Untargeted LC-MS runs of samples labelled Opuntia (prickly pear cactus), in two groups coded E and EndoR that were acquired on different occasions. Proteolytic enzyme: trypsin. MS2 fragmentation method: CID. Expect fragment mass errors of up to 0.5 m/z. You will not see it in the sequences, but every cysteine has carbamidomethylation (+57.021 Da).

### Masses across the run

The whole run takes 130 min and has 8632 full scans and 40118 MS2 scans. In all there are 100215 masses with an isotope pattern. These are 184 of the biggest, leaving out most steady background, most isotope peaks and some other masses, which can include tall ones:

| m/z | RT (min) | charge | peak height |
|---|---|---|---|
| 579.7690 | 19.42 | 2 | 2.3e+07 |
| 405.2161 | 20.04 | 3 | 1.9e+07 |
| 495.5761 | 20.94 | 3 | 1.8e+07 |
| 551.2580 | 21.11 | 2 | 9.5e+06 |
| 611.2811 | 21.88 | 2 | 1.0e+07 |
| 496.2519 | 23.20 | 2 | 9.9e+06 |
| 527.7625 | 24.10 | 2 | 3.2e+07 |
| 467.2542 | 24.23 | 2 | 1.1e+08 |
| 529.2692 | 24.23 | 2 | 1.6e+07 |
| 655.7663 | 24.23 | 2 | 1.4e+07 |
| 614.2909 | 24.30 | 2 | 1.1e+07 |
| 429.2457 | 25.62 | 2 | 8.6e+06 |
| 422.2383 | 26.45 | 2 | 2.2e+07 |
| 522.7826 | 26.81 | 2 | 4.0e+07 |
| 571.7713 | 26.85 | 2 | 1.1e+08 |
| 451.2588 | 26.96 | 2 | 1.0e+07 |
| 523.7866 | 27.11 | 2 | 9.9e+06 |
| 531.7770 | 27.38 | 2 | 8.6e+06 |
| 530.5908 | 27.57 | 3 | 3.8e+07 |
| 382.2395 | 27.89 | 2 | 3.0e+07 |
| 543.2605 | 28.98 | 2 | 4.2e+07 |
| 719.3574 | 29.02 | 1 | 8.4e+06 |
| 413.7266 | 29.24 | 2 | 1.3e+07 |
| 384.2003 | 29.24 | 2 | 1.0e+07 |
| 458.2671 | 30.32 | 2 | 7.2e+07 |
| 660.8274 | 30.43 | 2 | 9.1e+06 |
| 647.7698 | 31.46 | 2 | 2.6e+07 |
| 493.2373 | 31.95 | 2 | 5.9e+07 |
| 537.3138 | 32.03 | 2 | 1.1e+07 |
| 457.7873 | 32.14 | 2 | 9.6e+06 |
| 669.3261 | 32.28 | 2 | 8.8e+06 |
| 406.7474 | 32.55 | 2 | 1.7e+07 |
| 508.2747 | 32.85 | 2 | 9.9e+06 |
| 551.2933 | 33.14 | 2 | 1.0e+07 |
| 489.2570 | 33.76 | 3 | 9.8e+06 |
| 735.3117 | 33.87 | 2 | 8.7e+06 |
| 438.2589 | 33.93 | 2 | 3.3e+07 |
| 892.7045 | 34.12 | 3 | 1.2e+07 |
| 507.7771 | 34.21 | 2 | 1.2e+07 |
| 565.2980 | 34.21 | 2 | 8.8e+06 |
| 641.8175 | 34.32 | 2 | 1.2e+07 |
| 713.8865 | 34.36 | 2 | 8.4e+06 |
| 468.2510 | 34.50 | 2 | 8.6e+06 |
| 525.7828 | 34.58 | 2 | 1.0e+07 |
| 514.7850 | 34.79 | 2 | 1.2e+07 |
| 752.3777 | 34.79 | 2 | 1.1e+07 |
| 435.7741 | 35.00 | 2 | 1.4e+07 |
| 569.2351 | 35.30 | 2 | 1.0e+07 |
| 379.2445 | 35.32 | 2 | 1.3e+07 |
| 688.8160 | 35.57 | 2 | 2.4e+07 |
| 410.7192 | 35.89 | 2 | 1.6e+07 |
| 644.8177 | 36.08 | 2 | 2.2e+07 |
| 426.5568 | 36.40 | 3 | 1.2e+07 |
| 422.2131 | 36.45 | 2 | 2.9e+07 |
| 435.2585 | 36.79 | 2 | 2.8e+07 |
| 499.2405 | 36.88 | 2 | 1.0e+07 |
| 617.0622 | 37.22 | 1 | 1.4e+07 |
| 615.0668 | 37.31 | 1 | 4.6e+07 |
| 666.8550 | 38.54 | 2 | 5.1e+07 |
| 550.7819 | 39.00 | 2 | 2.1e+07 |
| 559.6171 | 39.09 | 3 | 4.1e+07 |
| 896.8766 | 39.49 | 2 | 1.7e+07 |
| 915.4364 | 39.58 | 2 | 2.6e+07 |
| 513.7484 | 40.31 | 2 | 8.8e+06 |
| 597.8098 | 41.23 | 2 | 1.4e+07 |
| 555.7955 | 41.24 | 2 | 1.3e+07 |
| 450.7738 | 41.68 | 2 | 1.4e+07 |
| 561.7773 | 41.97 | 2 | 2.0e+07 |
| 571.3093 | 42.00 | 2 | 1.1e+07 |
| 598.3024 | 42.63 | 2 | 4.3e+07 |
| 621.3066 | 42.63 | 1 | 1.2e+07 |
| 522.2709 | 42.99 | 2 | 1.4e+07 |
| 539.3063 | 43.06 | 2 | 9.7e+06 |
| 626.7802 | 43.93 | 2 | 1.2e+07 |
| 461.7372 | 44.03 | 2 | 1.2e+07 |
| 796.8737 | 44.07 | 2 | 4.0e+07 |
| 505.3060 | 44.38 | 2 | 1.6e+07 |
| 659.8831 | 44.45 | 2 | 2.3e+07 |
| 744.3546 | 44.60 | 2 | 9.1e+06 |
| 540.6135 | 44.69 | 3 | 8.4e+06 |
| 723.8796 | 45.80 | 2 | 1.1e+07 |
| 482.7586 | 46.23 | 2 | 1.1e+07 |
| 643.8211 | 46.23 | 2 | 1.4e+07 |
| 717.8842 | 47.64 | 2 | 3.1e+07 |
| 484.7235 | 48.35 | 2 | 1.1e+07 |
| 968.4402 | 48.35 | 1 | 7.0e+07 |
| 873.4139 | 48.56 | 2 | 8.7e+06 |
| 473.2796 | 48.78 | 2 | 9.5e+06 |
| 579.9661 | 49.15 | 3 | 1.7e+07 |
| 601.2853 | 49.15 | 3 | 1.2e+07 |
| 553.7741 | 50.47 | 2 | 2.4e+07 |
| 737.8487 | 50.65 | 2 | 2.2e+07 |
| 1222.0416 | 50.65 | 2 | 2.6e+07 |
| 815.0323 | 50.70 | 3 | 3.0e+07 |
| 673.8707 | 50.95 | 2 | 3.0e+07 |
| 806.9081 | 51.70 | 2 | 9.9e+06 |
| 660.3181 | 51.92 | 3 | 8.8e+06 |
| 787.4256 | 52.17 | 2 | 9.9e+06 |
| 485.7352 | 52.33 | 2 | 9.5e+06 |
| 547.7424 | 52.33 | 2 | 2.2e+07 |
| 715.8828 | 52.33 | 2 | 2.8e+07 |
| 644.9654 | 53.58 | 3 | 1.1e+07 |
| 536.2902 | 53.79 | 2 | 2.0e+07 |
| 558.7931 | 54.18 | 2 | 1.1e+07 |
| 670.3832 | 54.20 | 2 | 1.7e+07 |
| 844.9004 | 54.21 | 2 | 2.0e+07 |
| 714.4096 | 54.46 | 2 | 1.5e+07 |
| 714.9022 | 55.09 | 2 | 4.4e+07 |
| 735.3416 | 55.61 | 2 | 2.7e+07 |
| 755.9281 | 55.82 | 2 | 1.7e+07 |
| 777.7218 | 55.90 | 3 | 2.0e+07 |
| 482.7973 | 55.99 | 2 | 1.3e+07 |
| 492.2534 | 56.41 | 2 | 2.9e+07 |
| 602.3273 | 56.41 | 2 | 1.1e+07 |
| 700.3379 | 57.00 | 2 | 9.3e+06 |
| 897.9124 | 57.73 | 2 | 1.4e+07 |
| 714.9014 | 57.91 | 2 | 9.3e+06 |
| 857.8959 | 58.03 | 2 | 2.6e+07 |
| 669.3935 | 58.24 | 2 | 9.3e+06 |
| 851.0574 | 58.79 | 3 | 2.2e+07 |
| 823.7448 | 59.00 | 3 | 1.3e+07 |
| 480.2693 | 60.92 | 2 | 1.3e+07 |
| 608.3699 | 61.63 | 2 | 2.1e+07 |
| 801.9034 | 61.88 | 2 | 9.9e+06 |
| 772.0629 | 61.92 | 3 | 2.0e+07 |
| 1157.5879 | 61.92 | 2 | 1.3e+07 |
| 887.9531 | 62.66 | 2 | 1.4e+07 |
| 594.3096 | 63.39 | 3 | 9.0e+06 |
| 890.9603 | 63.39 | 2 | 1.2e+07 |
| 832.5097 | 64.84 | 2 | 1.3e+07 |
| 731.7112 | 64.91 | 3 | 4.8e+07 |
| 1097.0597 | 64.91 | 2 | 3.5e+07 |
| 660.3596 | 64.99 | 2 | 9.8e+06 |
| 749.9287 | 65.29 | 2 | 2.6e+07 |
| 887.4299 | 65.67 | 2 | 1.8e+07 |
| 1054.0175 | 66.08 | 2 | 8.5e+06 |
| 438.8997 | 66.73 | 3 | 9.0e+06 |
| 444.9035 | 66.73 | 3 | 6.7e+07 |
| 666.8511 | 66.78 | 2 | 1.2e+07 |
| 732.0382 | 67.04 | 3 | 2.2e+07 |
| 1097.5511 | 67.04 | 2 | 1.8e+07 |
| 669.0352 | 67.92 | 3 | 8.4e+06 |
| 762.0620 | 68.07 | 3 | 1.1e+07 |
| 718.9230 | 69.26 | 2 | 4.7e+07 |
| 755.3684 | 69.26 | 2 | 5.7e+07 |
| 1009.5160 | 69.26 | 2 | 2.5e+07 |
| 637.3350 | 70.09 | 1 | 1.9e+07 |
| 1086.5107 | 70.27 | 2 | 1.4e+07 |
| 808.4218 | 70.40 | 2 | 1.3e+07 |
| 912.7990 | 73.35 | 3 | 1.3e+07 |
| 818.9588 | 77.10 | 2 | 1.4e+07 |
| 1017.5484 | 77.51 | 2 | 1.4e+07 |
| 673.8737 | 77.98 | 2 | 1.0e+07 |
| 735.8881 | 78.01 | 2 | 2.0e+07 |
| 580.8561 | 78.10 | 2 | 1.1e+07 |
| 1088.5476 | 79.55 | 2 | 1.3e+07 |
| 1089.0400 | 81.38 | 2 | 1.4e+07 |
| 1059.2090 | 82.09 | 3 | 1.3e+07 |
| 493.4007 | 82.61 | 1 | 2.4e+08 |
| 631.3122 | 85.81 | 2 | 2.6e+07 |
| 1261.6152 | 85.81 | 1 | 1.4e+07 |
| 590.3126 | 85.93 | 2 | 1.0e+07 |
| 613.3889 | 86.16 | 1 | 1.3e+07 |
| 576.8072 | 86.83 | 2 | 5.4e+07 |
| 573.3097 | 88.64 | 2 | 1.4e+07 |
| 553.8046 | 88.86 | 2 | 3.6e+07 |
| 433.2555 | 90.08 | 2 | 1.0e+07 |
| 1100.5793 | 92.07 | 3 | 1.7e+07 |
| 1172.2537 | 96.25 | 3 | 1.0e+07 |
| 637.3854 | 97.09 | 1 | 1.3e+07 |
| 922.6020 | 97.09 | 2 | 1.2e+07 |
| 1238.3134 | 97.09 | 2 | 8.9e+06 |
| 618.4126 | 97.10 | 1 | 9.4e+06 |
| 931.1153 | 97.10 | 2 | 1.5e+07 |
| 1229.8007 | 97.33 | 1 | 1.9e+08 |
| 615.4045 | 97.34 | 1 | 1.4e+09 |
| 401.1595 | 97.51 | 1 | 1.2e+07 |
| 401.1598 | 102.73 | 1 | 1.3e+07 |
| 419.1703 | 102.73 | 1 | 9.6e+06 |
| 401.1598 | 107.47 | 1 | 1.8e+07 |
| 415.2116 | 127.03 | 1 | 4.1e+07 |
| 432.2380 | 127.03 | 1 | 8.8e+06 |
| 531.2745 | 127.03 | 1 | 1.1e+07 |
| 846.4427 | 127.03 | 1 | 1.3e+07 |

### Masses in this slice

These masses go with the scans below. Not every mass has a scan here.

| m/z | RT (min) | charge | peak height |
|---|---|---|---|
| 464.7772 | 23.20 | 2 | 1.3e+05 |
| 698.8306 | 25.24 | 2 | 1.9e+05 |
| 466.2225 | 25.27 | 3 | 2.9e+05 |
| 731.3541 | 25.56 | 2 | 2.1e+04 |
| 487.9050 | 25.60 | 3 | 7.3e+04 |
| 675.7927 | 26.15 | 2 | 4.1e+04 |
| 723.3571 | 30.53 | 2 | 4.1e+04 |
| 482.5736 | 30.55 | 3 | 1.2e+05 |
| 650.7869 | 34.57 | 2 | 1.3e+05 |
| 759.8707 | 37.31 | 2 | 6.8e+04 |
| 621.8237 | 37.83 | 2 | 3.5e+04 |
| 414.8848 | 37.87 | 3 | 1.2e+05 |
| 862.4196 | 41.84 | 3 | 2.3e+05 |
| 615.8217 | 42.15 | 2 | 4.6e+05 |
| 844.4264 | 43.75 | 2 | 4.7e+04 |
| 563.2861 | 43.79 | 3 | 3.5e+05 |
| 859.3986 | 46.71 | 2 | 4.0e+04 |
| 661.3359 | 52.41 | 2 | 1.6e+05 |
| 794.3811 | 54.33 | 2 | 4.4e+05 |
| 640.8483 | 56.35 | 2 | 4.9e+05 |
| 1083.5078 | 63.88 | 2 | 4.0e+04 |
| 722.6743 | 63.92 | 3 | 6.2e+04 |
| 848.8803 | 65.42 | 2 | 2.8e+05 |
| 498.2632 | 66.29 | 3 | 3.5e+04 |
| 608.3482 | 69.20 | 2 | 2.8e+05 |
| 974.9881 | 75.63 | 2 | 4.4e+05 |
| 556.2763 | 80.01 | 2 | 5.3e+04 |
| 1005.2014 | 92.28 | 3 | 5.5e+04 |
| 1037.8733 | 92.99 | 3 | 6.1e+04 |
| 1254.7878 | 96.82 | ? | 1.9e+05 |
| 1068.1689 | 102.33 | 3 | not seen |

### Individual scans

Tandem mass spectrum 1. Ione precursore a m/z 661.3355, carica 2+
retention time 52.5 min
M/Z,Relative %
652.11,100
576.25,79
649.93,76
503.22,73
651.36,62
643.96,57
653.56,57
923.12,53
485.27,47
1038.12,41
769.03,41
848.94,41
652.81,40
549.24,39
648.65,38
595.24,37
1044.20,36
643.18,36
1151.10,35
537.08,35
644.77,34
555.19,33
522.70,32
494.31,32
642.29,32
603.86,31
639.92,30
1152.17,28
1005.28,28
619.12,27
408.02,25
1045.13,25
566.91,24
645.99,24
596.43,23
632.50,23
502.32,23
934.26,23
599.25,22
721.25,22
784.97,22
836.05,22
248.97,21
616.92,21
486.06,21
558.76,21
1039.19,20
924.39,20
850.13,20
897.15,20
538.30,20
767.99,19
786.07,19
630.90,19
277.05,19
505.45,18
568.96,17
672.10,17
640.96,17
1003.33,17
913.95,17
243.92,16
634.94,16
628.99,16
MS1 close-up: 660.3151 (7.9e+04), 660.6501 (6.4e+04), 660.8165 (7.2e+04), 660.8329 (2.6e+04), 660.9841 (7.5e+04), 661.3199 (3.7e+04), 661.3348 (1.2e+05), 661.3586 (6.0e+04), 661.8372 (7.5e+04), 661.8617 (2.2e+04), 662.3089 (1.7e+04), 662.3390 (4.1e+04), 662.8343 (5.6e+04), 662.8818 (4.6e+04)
Shortlist:
* VALDSDALEFGGK (very high, 99%)
Assignments: 243.92: y3-NH3 | 408.02: y4 | 537.08: y5 | 576.25: y11++ | 649.93: y6 | 652.11: p-H2O++ | 672.10: b7 | 721.25: y7 | 784.97: b8 | 836.05: y8 | 913.95: b9 | 923.12: y9 | 1038.12: y10 | 1039.19: y10 iso1 | 1151.10: y11 | 1152.17: y11 iso1

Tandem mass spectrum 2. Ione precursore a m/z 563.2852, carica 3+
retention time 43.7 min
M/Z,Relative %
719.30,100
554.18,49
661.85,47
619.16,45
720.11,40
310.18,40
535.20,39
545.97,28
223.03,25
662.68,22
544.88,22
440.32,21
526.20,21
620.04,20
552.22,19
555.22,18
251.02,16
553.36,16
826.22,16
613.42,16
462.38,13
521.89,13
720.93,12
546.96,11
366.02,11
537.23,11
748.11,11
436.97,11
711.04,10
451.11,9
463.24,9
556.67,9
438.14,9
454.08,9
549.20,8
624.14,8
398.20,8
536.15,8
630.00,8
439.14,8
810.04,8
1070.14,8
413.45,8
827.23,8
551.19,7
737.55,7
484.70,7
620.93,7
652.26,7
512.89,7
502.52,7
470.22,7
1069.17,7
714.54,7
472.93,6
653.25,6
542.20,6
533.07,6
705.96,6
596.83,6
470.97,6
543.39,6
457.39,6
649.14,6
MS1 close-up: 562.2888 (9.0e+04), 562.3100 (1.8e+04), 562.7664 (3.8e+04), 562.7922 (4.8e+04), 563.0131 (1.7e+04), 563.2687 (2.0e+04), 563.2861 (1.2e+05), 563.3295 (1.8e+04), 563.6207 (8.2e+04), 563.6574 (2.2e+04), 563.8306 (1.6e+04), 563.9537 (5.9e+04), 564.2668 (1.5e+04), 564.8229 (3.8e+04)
Shortlist:
* SYDPHIVQEPAIYR (very high, 99%)
Assignments: 223.03: a2 | 251.02: b2 | 310.18: y5++ | 366.02: b3 | 451.11: y3 | 526.20: b9-H2O++ | 535.20: b9++ | 544.88: y9++ | 613.42: y10++ | 619.16: y5 | 620.04: y5 iso1 | 661.85: y11++ | 719.30: y12++ | 748.11: y6 or b13-H2O++ | 1069.17: b9

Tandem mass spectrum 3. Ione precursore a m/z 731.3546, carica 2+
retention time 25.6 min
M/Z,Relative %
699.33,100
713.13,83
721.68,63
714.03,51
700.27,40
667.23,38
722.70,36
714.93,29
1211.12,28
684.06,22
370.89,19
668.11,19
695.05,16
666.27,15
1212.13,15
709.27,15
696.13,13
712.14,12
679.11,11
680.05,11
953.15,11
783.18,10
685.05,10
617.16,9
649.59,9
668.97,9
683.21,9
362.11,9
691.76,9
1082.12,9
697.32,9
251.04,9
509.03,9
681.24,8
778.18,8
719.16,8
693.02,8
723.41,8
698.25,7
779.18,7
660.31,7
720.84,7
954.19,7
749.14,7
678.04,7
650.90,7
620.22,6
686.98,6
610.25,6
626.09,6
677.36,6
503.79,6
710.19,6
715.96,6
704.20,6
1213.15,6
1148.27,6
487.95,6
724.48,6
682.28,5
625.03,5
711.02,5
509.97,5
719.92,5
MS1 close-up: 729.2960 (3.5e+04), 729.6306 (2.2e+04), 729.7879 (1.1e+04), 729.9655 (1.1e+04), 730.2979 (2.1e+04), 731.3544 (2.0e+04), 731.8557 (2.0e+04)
Shortlist:
* HIEEGIVSSSTM[+15.9949]R (very high, 99%)
Assignments: 251.04: b2 | 362.11: b3-H2O | 509.03: b4 | 679.11: b6 | 684.06: y6 | 685.05: y6 iso1 | 778.18: b7 | 783.18: y7 | 953.15: y9 | 954.19: y9 iso1

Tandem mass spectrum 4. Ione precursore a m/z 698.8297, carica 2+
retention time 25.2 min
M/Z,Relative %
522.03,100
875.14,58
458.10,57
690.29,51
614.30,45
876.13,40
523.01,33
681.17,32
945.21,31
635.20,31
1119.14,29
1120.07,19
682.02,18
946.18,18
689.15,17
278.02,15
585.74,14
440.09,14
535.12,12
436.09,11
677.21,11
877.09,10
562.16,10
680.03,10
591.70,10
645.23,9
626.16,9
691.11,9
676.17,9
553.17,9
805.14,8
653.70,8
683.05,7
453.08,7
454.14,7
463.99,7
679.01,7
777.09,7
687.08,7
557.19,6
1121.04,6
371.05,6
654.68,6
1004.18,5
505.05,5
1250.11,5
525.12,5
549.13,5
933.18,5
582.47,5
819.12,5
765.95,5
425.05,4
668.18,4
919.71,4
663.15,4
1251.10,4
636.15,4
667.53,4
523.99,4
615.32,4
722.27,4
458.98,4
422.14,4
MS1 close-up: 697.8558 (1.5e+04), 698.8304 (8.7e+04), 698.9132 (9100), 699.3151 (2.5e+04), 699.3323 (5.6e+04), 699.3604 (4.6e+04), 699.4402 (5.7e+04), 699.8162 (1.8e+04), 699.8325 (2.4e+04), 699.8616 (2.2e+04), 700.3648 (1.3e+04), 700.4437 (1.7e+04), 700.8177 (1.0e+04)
Shortlist:
* RYSDPSVQADMK (high, 90%)
Assignments: 278.02: y2 | 463.99: y4 | 505.05: b4-NH3 | 522.03: b4 | 523.01: b4 iso1 | 689.15: b6-NH3 | 777.09: a7 | 805.14: b7 | 875.14: y8 | 876.13: y8 iso1 | 933.18: b8 | 1004.18: b9 | 1119.14: b10 | 1120.07: b10 iso1

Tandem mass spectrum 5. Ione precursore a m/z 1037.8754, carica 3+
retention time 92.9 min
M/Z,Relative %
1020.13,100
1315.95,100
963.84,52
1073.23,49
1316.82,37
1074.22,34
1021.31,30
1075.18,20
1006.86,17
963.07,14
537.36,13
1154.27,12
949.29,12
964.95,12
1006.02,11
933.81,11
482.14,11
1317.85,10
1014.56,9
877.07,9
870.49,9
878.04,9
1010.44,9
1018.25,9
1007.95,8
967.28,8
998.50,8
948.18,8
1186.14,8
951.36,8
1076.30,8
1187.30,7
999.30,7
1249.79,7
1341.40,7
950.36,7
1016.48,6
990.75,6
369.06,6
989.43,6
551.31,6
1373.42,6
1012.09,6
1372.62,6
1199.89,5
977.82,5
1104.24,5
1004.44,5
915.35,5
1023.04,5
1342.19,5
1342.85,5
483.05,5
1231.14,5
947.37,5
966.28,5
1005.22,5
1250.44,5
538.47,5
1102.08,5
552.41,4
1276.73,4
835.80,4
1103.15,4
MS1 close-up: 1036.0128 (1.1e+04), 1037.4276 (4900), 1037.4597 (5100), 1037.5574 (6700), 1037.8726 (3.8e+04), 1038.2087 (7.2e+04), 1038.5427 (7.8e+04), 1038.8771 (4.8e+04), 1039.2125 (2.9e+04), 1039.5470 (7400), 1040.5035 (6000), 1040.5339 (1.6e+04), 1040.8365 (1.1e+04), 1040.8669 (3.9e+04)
Shortlist:
* [-17.0265]-QSAVIPLLDLAQQQHGGWLPVSAMNEVAR (high, 90%)
Assignments: 369.06: b4 | 482.14: b5 | 537.36: y10++ | 870.49: b17++ | 877.07: y8 | 963.84: b18++ | 1004.44: y18++ | 1020.13: b19++ | 1073.23: y10 | 1074.22: y10 iso1 | 1104.24: b11 | 1154.27: y21++ | 1315.95: y24++

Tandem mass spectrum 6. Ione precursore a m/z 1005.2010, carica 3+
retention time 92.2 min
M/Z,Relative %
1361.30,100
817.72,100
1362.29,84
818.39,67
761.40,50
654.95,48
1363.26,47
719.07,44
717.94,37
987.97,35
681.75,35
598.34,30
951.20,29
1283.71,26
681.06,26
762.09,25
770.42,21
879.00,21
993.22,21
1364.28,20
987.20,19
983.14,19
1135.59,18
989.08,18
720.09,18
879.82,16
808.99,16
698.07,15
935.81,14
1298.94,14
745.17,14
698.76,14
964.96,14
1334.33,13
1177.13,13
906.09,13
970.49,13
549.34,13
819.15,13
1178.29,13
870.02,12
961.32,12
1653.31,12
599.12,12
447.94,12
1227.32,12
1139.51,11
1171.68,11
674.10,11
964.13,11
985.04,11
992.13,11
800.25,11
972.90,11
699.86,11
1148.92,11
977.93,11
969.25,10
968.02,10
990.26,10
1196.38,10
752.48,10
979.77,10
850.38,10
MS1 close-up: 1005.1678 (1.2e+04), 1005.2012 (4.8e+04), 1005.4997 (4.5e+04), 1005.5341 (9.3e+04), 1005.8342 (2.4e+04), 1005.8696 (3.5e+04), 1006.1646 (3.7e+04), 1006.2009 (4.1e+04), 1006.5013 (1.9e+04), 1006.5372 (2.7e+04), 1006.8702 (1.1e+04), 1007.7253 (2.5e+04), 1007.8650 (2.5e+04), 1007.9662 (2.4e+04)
Shortlist: unidentified

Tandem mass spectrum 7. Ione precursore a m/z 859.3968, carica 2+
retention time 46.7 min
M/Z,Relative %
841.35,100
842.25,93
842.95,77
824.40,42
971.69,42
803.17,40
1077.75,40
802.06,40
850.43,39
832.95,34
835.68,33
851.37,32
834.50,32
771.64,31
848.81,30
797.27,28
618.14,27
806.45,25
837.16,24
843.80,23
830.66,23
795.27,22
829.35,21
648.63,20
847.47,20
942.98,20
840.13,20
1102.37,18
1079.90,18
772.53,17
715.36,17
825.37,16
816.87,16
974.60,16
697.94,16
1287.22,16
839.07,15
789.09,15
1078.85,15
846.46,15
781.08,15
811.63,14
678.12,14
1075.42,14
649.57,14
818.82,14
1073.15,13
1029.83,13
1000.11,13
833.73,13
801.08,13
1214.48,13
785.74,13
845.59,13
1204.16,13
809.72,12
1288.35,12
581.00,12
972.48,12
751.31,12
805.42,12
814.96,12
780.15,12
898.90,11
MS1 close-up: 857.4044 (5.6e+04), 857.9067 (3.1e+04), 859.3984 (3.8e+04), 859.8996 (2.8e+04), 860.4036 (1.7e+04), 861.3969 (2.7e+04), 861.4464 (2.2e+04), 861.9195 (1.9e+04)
Shortlist:
* SANASGGAWNALNDDVR (high, 90%)
Assignments: 618.14: y5 | 780.15: y15++ | 802.06: y7 or b9 | 850.43: p-H2O++ | 1102.37: y9 | 1214.48: b13 | 1287.22: y12 | 1288.35: y12 iso1

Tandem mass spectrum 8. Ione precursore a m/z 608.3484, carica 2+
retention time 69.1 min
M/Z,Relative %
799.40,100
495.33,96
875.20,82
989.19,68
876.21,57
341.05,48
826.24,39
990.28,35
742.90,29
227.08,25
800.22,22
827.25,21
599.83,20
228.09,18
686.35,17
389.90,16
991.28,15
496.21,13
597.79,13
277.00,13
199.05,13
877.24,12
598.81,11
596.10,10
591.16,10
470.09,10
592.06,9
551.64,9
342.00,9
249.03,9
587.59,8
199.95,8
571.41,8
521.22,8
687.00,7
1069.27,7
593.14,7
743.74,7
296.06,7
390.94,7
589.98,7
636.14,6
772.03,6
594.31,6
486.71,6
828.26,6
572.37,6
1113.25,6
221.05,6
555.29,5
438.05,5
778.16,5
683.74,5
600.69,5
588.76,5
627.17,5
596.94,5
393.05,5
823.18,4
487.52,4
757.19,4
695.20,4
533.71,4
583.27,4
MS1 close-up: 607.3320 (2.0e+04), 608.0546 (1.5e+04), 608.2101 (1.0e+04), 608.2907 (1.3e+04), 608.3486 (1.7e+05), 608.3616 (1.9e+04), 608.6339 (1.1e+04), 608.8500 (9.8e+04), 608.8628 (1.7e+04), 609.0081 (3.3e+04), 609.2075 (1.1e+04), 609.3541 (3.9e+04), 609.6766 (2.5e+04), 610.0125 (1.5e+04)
Shortlist:
* ILNPWAQFVK (very high, 99%)
Assignments: 199.05: a2 | 227.08: b2 | 341.05: b3 | 389.90: y6++ | 393.05: y3 | 438.05: b4 | 495.33: y8++ | 521.22: y4 | 551.64: y9++ | 596.10: a5 | 695.20: b6 | 778.16: y6 | 823.18: b7 | 875.20: y7 | 876.21: y7 iso1 | 989.19: y8 | 990.28: y8 iso1 | 1069.27: b9

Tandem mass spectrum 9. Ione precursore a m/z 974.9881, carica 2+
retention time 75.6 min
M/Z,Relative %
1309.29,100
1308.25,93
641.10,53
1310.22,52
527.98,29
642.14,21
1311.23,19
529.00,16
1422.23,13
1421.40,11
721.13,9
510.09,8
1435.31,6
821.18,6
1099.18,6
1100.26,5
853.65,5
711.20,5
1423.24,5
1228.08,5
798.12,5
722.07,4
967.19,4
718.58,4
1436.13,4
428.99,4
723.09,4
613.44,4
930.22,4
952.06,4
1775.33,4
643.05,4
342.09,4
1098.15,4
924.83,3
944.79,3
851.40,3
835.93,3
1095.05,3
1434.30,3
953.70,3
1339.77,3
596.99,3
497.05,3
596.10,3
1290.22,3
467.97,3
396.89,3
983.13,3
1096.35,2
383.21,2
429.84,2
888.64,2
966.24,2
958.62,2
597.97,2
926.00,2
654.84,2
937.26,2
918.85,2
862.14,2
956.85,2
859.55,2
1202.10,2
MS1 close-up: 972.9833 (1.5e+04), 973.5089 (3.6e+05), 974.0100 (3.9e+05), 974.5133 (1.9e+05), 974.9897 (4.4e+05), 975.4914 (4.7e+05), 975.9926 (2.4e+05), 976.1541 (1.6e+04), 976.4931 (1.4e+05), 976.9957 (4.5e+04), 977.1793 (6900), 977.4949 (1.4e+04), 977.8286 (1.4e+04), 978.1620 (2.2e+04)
Shortlist:
* ADIEVIPIDYVNTAMER (high, 90%)
Assignments: 428.99: b4 | 510.09: b5-H2O | 527.98: b5 | 641.10: b6 | 642.14: b6 iso1 | 711.20: y12++ | 721.13: y6 | 722.07: y6 iso1 | 983.13: y8 | 1098.15: y9 | 1308.25: y11 | 1421.40: y12

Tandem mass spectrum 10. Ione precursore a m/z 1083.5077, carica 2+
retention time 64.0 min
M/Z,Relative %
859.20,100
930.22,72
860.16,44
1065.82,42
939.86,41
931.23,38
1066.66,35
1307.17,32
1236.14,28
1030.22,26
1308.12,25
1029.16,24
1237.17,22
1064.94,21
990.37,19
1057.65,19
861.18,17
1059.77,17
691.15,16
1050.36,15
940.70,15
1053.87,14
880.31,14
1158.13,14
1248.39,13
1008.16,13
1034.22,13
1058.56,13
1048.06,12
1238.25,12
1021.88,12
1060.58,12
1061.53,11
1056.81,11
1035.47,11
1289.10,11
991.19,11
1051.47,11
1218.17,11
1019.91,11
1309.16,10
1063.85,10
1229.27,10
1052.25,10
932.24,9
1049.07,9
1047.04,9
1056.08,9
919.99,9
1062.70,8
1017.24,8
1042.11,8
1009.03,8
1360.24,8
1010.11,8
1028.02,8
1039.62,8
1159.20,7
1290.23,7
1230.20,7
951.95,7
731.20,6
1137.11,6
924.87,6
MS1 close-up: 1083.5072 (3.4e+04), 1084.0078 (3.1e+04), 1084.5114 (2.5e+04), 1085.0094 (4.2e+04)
Shortlist:
* WTPEEYMAEVAPAPSSSSVK (high, 90%)
Assignments: 691.15: y7 | 859.20: y9 | 860.16: y9 iso1 | 930.22: y10 | 931.23: y10 iso1 | 939.86: y18++ | 1008.16: b8 | 1009.03: b8 iso1 | 1029.16: y11 | 1137.11: b9 | 1158.13: y12 | 1159.20: y12 iso1 | 1218.17: b10-H2O | 1229.27: y13 | 1230.20: y13 iso1 | 1236.14: b10 | 1237.17: b10 iso1 | 1307.17: b11 | 1308.12: b11 iso1 | 1360.24: y14

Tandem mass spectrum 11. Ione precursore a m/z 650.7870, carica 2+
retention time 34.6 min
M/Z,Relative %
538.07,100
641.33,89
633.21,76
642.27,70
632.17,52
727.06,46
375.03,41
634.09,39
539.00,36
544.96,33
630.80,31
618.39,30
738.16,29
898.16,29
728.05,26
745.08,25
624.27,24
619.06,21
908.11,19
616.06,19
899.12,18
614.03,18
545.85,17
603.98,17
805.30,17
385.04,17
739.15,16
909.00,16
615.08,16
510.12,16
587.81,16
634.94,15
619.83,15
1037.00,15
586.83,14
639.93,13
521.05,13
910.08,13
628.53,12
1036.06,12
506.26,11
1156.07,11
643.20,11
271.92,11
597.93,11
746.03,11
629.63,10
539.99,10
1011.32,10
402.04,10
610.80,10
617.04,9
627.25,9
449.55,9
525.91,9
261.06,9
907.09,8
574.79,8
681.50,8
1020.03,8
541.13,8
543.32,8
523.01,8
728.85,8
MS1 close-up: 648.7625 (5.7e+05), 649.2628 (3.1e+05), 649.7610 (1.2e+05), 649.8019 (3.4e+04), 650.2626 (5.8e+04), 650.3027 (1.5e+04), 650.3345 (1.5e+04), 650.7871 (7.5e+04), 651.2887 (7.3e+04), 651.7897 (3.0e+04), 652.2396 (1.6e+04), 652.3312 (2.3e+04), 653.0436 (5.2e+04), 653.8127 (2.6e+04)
Shortlist:
* ECLCSIYNNK (high, 85%)
Assignments: 261.06: y2 | 271.92: b2-H2O | 375.03: y3 or a3 | 385.04: b3-H2O | 449.55: y7++ | 506.26: y8++ | 521.05: y4-NH3 | 538.07: y4 | 539.00: y4 iso1 | 544.96: b4-H2O | 632.17: b5-H2O | 641.33: p-H2O++ | 738.16: y6 | 739.15: y6 iso1 | 745.08: b6-H2O | 746.03: b6-H2O iso1 | 898.16: y7 | 899.12: y7 iso1 | 908.11: b7-H2O | 1011.32: y8

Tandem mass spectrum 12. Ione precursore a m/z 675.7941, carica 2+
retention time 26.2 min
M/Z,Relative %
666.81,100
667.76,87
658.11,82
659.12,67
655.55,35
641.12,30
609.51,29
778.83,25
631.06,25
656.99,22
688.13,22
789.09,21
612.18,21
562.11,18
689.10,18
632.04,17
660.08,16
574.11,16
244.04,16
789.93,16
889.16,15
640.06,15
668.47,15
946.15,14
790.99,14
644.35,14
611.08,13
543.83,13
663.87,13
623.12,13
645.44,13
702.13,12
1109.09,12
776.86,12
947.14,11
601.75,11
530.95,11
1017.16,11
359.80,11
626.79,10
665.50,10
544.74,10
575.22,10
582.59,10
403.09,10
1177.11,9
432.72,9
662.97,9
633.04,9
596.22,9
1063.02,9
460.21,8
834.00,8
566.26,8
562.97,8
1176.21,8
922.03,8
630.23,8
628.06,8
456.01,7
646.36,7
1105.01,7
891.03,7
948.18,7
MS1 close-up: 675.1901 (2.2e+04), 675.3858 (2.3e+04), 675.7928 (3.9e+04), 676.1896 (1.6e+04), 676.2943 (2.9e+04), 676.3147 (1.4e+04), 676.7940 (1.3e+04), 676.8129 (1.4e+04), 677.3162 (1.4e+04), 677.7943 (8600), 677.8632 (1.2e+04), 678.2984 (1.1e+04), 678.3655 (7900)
Shortlist:
* [+42.0106]-SSDTETGGGGGDLR (very high, 99%)
Assignments: 403.09: y3 | 460.21: y4 | 562.11: b5 | 562.97: b5 iso1 | 574.11: y6 | 611.08: y13++ | 631.06: y7 | 662.97: b6 | 666.81: p-H2O++ | 688.13: y8 | 702.13: b7-H2O | 789.09: y9 | 834.00: b9 | 891.03: b10 | 1063.02: b12 | 1176.21: b13

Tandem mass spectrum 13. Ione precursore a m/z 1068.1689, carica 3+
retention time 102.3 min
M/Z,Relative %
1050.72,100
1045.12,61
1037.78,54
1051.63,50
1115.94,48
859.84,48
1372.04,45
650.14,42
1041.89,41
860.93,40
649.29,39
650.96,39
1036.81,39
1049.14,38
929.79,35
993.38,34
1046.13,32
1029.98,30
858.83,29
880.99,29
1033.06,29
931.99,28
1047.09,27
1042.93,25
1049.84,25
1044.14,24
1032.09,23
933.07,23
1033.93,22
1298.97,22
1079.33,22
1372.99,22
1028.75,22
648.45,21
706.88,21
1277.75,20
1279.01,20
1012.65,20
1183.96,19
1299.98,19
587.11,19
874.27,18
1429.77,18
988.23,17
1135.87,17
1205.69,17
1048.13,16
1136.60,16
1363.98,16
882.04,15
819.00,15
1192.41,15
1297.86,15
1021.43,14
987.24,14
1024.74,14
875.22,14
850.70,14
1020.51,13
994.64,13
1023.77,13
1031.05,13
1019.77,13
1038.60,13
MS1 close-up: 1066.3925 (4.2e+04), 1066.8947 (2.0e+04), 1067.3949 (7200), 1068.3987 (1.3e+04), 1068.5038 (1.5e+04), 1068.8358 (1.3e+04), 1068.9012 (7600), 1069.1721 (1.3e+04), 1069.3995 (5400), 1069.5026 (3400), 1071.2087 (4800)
Shortlist:
* [+42.0106]-ATMNPFDLLGDNDNDDPSQLIESAAQLQK (high, 90%)
Assignments: 874.27: y8 | 988.23: b18++ | 993.38: y18++ | 1050.72: y19++ | 1372.04: y25++

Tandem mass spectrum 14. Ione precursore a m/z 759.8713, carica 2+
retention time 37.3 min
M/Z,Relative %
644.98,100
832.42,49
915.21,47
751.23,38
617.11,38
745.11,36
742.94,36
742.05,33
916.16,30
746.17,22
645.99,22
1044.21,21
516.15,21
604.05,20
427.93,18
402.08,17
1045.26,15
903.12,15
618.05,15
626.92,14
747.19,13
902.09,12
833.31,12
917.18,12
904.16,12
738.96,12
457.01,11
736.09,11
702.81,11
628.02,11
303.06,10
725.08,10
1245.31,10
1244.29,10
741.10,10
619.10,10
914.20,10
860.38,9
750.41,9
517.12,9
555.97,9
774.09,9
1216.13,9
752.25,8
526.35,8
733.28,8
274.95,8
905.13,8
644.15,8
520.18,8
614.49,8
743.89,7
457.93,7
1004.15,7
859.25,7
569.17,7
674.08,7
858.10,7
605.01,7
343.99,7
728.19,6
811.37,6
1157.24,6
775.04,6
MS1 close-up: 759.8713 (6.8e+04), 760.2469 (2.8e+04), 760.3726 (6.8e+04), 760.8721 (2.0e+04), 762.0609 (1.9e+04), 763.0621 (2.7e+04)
Shortlist:
* NCSLEGLQTNVQR (very high, 99%)
Assignments: 274.95: b2 | 303.06: y2 | 343.99: b3-H2O | 402.08: y3 | 457.01: b4-H2O | 516.15: y4 | 517.12: y4 iso1 | 604.05: b5 | 605.01: b5 iso1 | 617.11: y5 | 618.05: y5 iso1 | 644.15: b6-NH3 | 702.81: y12++ | 728.19: y6-NH3 | 745.11: y6 | 746.17: y6 iso1 | 774.09: b7 | 858.10: y7 | 902.09: b8 | 915.21: y8 | 916.16: y8 iso1 | 1044.21: y9 | 1045.26: y9 iso1 | 1157.24: y10 | 1244.29: y11

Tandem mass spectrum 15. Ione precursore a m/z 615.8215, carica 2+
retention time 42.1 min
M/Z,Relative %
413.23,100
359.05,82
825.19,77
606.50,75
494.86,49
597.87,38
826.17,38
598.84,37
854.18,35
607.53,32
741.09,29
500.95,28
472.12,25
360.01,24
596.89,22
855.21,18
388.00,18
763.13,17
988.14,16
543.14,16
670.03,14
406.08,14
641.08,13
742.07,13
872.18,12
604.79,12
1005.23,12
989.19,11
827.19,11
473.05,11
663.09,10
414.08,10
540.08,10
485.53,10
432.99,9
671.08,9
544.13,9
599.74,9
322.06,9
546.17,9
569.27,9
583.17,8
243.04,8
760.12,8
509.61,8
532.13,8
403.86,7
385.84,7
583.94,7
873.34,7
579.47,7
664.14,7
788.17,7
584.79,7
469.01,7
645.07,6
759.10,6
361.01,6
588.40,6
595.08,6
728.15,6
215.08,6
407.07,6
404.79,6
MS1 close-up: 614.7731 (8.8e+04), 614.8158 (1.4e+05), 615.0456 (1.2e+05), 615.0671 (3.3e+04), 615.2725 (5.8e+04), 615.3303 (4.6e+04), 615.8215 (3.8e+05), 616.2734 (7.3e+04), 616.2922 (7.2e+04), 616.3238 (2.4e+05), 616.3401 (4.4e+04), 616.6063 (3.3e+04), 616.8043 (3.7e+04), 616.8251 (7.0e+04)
Shortlist:
* ELYPNAALPDK (very high, 99%)
Assignments: 215.08: a2 | 243.04: b2 | 359.05: y3 | 360.01: y3 iso1 | 388.00: b3-H2O | 406.08: b3 | 413.23: y8++ | 472.12: y4 | 494.86: y9++ | 543.14: y5 | 606.50: p-H2O++ | 728.15: y7 | 759.10: b7 | 825.19: y8 | 826.17: y8 iso1 | 872.18: b8 | 873.34: b8 iso1

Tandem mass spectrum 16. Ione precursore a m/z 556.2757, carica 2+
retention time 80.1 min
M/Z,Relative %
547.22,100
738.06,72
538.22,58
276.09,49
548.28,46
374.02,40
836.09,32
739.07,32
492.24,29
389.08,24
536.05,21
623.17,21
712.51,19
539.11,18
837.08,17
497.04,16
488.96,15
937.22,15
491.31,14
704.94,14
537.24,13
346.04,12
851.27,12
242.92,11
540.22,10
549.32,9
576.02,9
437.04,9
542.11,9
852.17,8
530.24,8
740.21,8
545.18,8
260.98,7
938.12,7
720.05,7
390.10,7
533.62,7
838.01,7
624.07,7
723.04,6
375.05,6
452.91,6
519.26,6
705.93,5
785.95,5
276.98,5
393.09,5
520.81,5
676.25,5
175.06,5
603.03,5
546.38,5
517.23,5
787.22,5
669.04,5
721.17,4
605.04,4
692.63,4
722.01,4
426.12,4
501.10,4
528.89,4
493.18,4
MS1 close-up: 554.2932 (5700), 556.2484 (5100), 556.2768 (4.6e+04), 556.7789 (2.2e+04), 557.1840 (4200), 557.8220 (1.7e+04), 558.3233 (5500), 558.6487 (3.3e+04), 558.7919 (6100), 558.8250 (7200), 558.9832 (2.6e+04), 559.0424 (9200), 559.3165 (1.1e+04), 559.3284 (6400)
Shortlist:
* [+42.0106]-SMIDSFLTR (very high, 99%)
Assignments: 175.06: y1 | 242.92: b2-H2O | 260.98: b2 | 276.09: y2 | 346.04: a3 | 374.02: b3 | 375.05: b3 iso1 | 389.08: y3 | 390.10: y3 iso1 | 426.12: y7++ | 488.96: b4 | 536.05: y4 | 547.22: p-H2O++ | 576.02: b5 | 623.17: y5 | 624.07: y5 iso1 | 723.04: b6 | 738.06: y6 | 739.07: y6 iso1 | 836.09: b7 | 837.08: b7 iso1 | 851.27: y7 | 852.17: y7 iso1 | 937.22: b8 | 938.12: b8 iso1

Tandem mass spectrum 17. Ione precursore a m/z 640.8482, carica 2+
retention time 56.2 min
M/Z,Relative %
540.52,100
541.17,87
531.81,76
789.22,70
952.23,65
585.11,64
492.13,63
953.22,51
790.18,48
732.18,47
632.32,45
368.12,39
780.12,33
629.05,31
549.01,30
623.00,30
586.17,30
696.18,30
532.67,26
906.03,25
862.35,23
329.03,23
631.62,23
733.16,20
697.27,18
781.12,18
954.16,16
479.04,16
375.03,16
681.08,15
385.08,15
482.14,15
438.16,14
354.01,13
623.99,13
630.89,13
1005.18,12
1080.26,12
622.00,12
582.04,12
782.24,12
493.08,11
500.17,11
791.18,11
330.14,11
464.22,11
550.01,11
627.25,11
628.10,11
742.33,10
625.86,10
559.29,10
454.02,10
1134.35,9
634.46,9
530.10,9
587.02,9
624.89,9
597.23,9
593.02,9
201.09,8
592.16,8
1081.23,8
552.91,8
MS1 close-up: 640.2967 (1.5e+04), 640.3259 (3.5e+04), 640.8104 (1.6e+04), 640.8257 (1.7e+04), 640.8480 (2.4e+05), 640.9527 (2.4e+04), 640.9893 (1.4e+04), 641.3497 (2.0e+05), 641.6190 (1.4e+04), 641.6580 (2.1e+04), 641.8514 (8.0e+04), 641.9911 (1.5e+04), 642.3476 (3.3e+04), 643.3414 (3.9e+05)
Shortlist:
* SLQYGFPIVEK (very high, 99%)
Assignments: 201.09: b2 | 329.03: b3 | 375.03: y3 | 492.13: b4 | 493.08: b4 iso1 | 540.52: y9++ | 549.01: b5 | 550.01: b5 iso1 | 585.11: y5 | 586.17: y5 iso1 | 597.23: y10++ | 631.62: p-H2O++ | 696.18: b6 | 732.18: y6 | 733.16: y6 iso1 | 789.22: y7 | 952.23: y8 | 1005.18: b9 | 1080.26: y9 | 1081.23: y9 iso1 | 1134.35: b10

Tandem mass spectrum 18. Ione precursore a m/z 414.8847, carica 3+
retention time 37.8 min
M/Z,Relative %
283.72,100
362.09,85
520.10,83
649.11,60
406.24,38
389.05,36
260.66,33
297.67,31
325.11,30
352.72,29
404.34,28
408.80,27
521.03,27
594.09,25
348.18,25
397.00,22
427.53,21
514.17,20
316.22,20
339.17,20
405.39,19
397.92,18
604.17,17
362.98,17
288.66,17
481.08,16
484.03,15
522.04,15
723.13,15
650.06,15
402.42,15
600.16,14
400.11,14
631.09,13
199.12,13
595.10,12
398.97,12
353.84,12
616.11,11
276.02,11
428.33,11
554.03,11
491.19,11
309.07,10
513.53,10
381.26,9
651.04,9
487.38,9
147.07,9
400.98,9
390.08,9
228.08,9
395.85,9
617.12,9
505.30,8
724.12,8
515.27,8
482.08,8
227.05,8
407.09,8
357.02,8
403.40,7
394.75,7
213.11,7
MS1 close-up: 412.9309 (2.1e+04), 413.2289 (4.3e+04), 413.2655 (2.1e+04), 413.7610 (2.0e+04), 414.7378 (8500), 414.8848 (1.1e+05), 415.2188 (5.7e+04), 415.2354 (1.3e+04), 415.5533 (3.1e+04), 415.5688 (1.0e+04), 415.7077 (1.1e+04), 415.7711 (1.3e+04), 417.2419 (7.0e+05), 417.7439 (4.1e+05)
Shortlist:
* LHETLEMLEK (high, 95%)
Assignments: 147.07: y1 | 260.66: y4++ | 276.02: y2 | 297.67: b5++ | 325.11: y5++ | 362.09: b6++ | 389.05: y3 | 390.08: y3 iso1 | 427.53: b7++ | 481.08: b4 | 484.03: b8++ | 520.10: y4 | 521.03: y4 iso1 | 594.09: b5 | 595.10: b5 iso1 | 649.11: y5 | 650.06: y5 iso1 | 723.13: b6 | 724.12: b6 iso1

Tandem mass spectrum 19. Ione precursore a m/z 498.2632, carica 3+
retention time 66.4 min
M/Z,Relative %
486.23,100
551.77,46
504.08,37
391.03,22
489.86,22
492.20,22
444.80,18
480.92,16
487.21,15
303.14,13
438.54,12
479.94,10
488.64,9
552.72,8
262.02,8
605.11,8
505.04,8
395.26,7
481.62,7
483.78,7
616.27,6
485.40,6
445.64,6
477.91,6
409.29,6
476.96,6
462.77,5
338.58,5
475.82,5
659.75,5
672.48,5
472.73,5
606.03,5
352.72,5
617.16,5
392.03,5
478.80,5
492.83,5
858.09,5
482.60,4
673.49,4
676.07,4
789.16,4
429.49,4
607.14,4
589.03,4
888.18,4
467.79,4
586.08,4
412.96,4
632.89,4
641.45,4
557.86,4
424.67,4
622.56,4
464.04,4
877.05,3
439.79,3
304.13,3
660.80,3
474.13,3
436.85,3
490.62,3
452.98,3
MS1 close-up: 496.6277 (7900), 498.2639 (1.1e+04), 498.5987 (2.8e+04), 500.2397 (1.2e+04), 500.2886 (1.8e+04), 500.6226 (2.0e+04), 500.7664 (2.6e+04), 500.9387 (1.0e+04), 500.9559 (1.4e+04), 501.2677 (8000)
Shortlist: not identified

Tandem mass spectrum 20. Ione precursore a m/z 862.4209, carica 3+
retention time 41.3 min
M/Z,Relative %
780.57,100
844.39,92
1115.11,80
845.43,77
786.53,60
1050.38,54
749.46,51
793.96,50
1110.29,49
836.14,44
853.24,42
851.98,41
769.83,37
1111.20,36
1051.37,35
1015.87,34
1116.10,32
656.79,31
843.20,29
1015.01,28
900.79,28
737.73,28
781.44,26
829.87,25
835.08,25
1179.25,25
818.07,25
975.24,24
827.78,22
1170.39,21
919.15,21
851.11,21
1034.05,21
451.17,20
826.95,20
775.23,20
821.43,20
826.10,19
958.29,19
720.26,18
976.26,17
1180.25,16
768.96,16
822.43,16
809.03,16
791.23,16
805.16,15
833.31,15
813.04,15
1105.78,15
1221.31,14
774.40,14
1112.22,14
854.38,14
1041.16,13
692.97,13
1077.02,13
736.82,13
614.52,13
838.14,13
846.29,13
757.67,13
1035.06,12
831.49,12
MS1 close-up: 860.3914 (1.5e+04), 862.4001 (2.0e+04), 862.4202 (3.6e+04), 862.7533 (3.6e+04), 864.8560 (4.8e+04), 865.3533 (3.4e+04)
Shortlist:
* DIQEANNVDISTLRDPQKDEER (very high, 99%)
Assignments: 786.53: y20+++ | 793.96: y13++ | 958.29: y16++ | 1015.01: y17++ | 1050.38: y18++ | 1077.02: b19++ | 1115.11: y19++ | 1179.25: y20++

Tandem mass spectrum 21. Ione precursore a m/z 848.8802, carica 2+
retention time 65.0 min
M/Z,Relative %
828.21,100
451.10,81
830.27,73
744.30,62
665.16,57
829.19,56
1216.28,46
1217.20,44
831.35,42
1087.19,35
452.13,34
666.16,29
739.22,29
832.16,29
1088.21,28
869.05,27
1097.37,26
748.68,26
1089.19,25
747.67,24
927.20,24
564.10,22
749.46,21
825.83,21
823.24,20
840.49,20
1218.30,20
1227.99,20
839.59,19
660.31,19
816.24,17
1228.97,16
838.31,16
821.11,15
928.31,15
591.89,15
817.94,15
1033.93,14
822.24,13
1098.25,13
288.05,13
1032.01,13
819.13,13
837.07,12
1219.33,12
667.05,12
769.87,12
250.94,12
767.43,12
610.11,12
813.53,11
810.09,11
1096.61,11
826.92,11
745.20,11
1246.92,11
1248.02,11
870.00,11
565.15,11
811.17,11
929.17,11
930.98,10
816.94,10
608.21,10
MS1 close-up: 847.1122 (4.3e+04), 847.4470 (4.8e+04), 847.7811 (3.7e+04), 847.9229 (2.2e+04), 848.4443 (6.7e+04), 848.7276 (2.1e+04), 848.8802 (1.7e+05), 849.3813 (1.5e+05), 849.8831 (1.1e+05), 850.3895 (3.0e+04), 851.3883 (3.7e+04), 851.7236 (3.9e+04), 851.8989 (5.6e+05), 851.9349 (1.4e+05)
Shortlist:
* SDDYECVYTIYIR (very high, 99%)
Assignments: 288.05: y2 | 451.10: y3 | 452.13: y3 iso1 | 564.10: y4 | 565.15: y4 iso1 | 591.89: b5-H2O | 610.11: b5 | 665.16: y5 | 666.16: y5 iso1 | 747.67: y11++ | 769.87: b6 | 828.21: y6 | 829.19: y6 iso1 | 839.59: p-H2O++ | 869.05: b7 | 870.00: b7 iso1 | 927.20: y7 | 928.31: y7 iso1 | 1032.01: b8 | 1087.19: y8 | 1088.21: y8 iso1 | 1216.28: y9 | 1217.20: y9 iso1

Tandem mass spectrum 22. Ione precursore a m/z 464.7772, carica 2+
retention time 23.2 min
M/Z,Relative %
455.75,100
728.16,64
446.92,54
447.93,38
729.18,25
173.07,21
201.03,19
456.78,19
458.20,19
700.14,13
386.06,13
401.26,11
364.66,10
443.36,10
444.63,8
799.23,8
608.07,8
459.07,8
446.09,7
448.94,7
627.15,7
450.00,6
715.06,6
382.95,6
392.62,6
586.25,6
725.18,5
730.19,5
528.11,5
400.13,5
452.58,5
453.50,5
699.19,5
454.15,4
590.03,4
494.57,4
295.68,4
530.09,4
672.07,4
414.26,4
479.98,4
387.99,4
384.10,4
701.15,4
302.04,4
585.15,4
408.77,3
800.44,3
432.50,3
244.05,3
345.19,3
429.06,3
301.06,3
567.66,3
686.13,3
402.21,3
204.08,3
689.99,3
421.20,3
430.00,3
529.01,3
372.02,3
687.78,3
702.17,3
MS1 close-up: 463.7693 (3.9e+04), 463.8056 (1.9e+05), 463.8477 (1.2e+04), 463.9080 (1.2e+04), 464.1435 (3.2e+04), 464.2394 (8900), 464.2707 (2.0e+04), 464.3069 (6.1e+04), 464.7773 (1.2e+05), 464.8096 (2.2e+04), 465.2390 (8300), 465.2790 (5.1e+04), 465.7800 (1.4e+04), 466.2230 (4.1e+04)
Shortlist:
* TVTVQPVGK (high, 95%)
Assignments: 173.07: a2 | 201.03: b2 | 204.08: y2 | 302.04: b3 | 364.66: y7++ | 400.13: y4 | 401.26: b4 | 402.21: b4 iso1 | 455.75: p-H2O++ | 528.11: y5 | 627.15: y6 | 725.18: b7 | 728.16: y7 | 729.18: y7 iso1

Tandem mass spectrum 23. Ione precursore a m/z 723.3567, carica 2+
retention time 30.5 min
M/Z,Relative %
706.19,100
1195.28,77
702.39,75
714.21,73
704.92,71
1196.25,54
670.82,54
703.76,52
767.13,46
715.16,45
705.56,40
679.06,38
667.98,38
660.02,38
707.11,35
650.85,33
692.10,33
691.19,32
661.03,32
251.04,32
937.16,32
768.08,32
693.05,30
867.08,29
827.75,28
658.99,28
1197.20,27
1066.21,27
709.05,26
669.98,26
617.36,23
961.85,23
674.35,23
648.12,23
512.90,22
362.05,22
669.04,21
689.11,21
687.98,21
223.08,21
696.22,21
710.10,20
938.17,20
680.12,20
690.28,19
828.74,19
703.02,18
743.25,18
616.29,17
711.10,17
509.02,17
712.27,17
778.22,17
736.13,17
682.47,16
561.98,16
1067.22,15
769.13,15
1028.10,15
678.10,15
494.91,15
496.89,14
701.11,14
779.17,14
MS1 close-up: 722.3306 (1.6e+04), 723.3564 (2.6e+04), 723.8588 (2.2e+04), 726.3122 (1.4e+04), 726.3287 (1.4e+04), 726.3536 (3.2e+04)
Relative to scan 3, this peptide measures about 16.00 Da lighter. The peaks in common include that scan's b2, b4, b6 and b7. Shifted by that mass: that scan's y6 to 667.98, y7 to 767.13, y9 to 937.16.
Shortlist:
* HIEEGIVSSSTMR (high, 90%)
Assignments: 223.08: a2 | 251.04: b2 | 362.05: b3-H2O | 509.02: b4 | 667.98: y6 | 669.04: y6 iso1 | 679.06: b6 | 680.12: b6 iso1 | 714.21: p-H2O++ | 767.13: y7 | 778.22: b7 | 937.16: y9 | 938.17: y9 iso1 | 1066.21: y10 | 1067.22: y10 iso1 | 1195.28: y11 | 1196.25: y11 iso1

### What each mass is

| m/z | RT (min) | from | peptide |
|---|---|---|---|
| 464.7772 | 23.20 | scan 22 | TVTVQPVGK |
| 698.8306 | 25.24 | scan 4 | RYSDPSVQADMK |
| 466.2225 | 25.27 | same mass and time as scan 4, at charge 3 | RYSDPSVQADMK |
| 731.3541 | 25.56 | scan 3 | HIEEGIVSSSTM[+15.9949]R |
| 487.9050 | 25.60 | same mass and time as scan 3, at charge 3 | HIEEGIVSSSTM[+15.9949]R |
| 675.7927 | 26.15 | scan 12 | [+42.0106]-SSDTETGGGGGDLR |
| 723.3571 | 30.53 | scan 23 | HIEEGIVSSSTMR |
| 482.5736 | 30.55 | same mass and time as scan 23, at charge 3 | HIEEGIVSSSTMR |
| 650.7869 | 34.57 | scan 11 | ECLCSIYNNK |
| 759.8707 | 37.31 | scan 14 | NCSLEGLQTNVQR |
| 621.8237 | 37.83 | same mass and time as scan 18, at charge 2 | LHETLEMLEK |
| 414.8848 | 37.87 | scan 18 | LHETLEMLEK |
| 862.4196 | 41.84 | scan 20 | DIQEANNVDISTLRDPQKDEER |
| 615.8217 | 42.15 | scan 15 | ELYPNAALPDK |
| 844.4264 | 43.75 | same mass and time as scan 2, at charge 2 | SYDPHIVQEPAIYR |
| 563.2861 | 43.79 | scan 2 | SYDPHIVQEPAIYR |
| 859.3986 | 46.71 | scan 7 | SANASGGAWNALNDDVR |
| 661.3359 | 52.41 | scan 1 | VALDSDALEFGGK |
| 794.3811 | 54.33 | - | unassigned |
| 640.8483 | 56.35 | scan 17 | SLQYGFPIVEK |
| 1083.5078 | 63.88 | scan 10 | WTPEEYMAEVAPAPSSSSVK |
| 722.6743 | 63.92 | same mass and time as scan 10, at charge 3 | WTPEEYMAEVAPAPSSSSVK |
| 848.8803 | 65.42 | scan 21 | SDDYECVYTIYIR |
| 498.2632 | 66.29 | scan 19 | unassigned |
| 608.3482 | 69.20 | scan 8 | ILNPWAQFVK |
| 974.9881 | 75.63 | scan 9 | ADIEVIPIDYVNTAMER |
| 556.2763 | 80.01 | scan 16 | [+42.0106]-SMIDSFLTR |
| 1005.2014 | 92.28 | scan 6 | unassigned |
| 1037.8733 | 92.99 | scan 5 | [-17.0265]-QSAVIPLLDLAQQQHGGWLPVSAMNEVAR |
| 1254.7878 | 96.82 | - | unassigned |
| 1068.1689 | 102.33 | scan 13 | [+42.0106]-ATMNPFDLLGDNDNDDPSQLIESAAQLQK |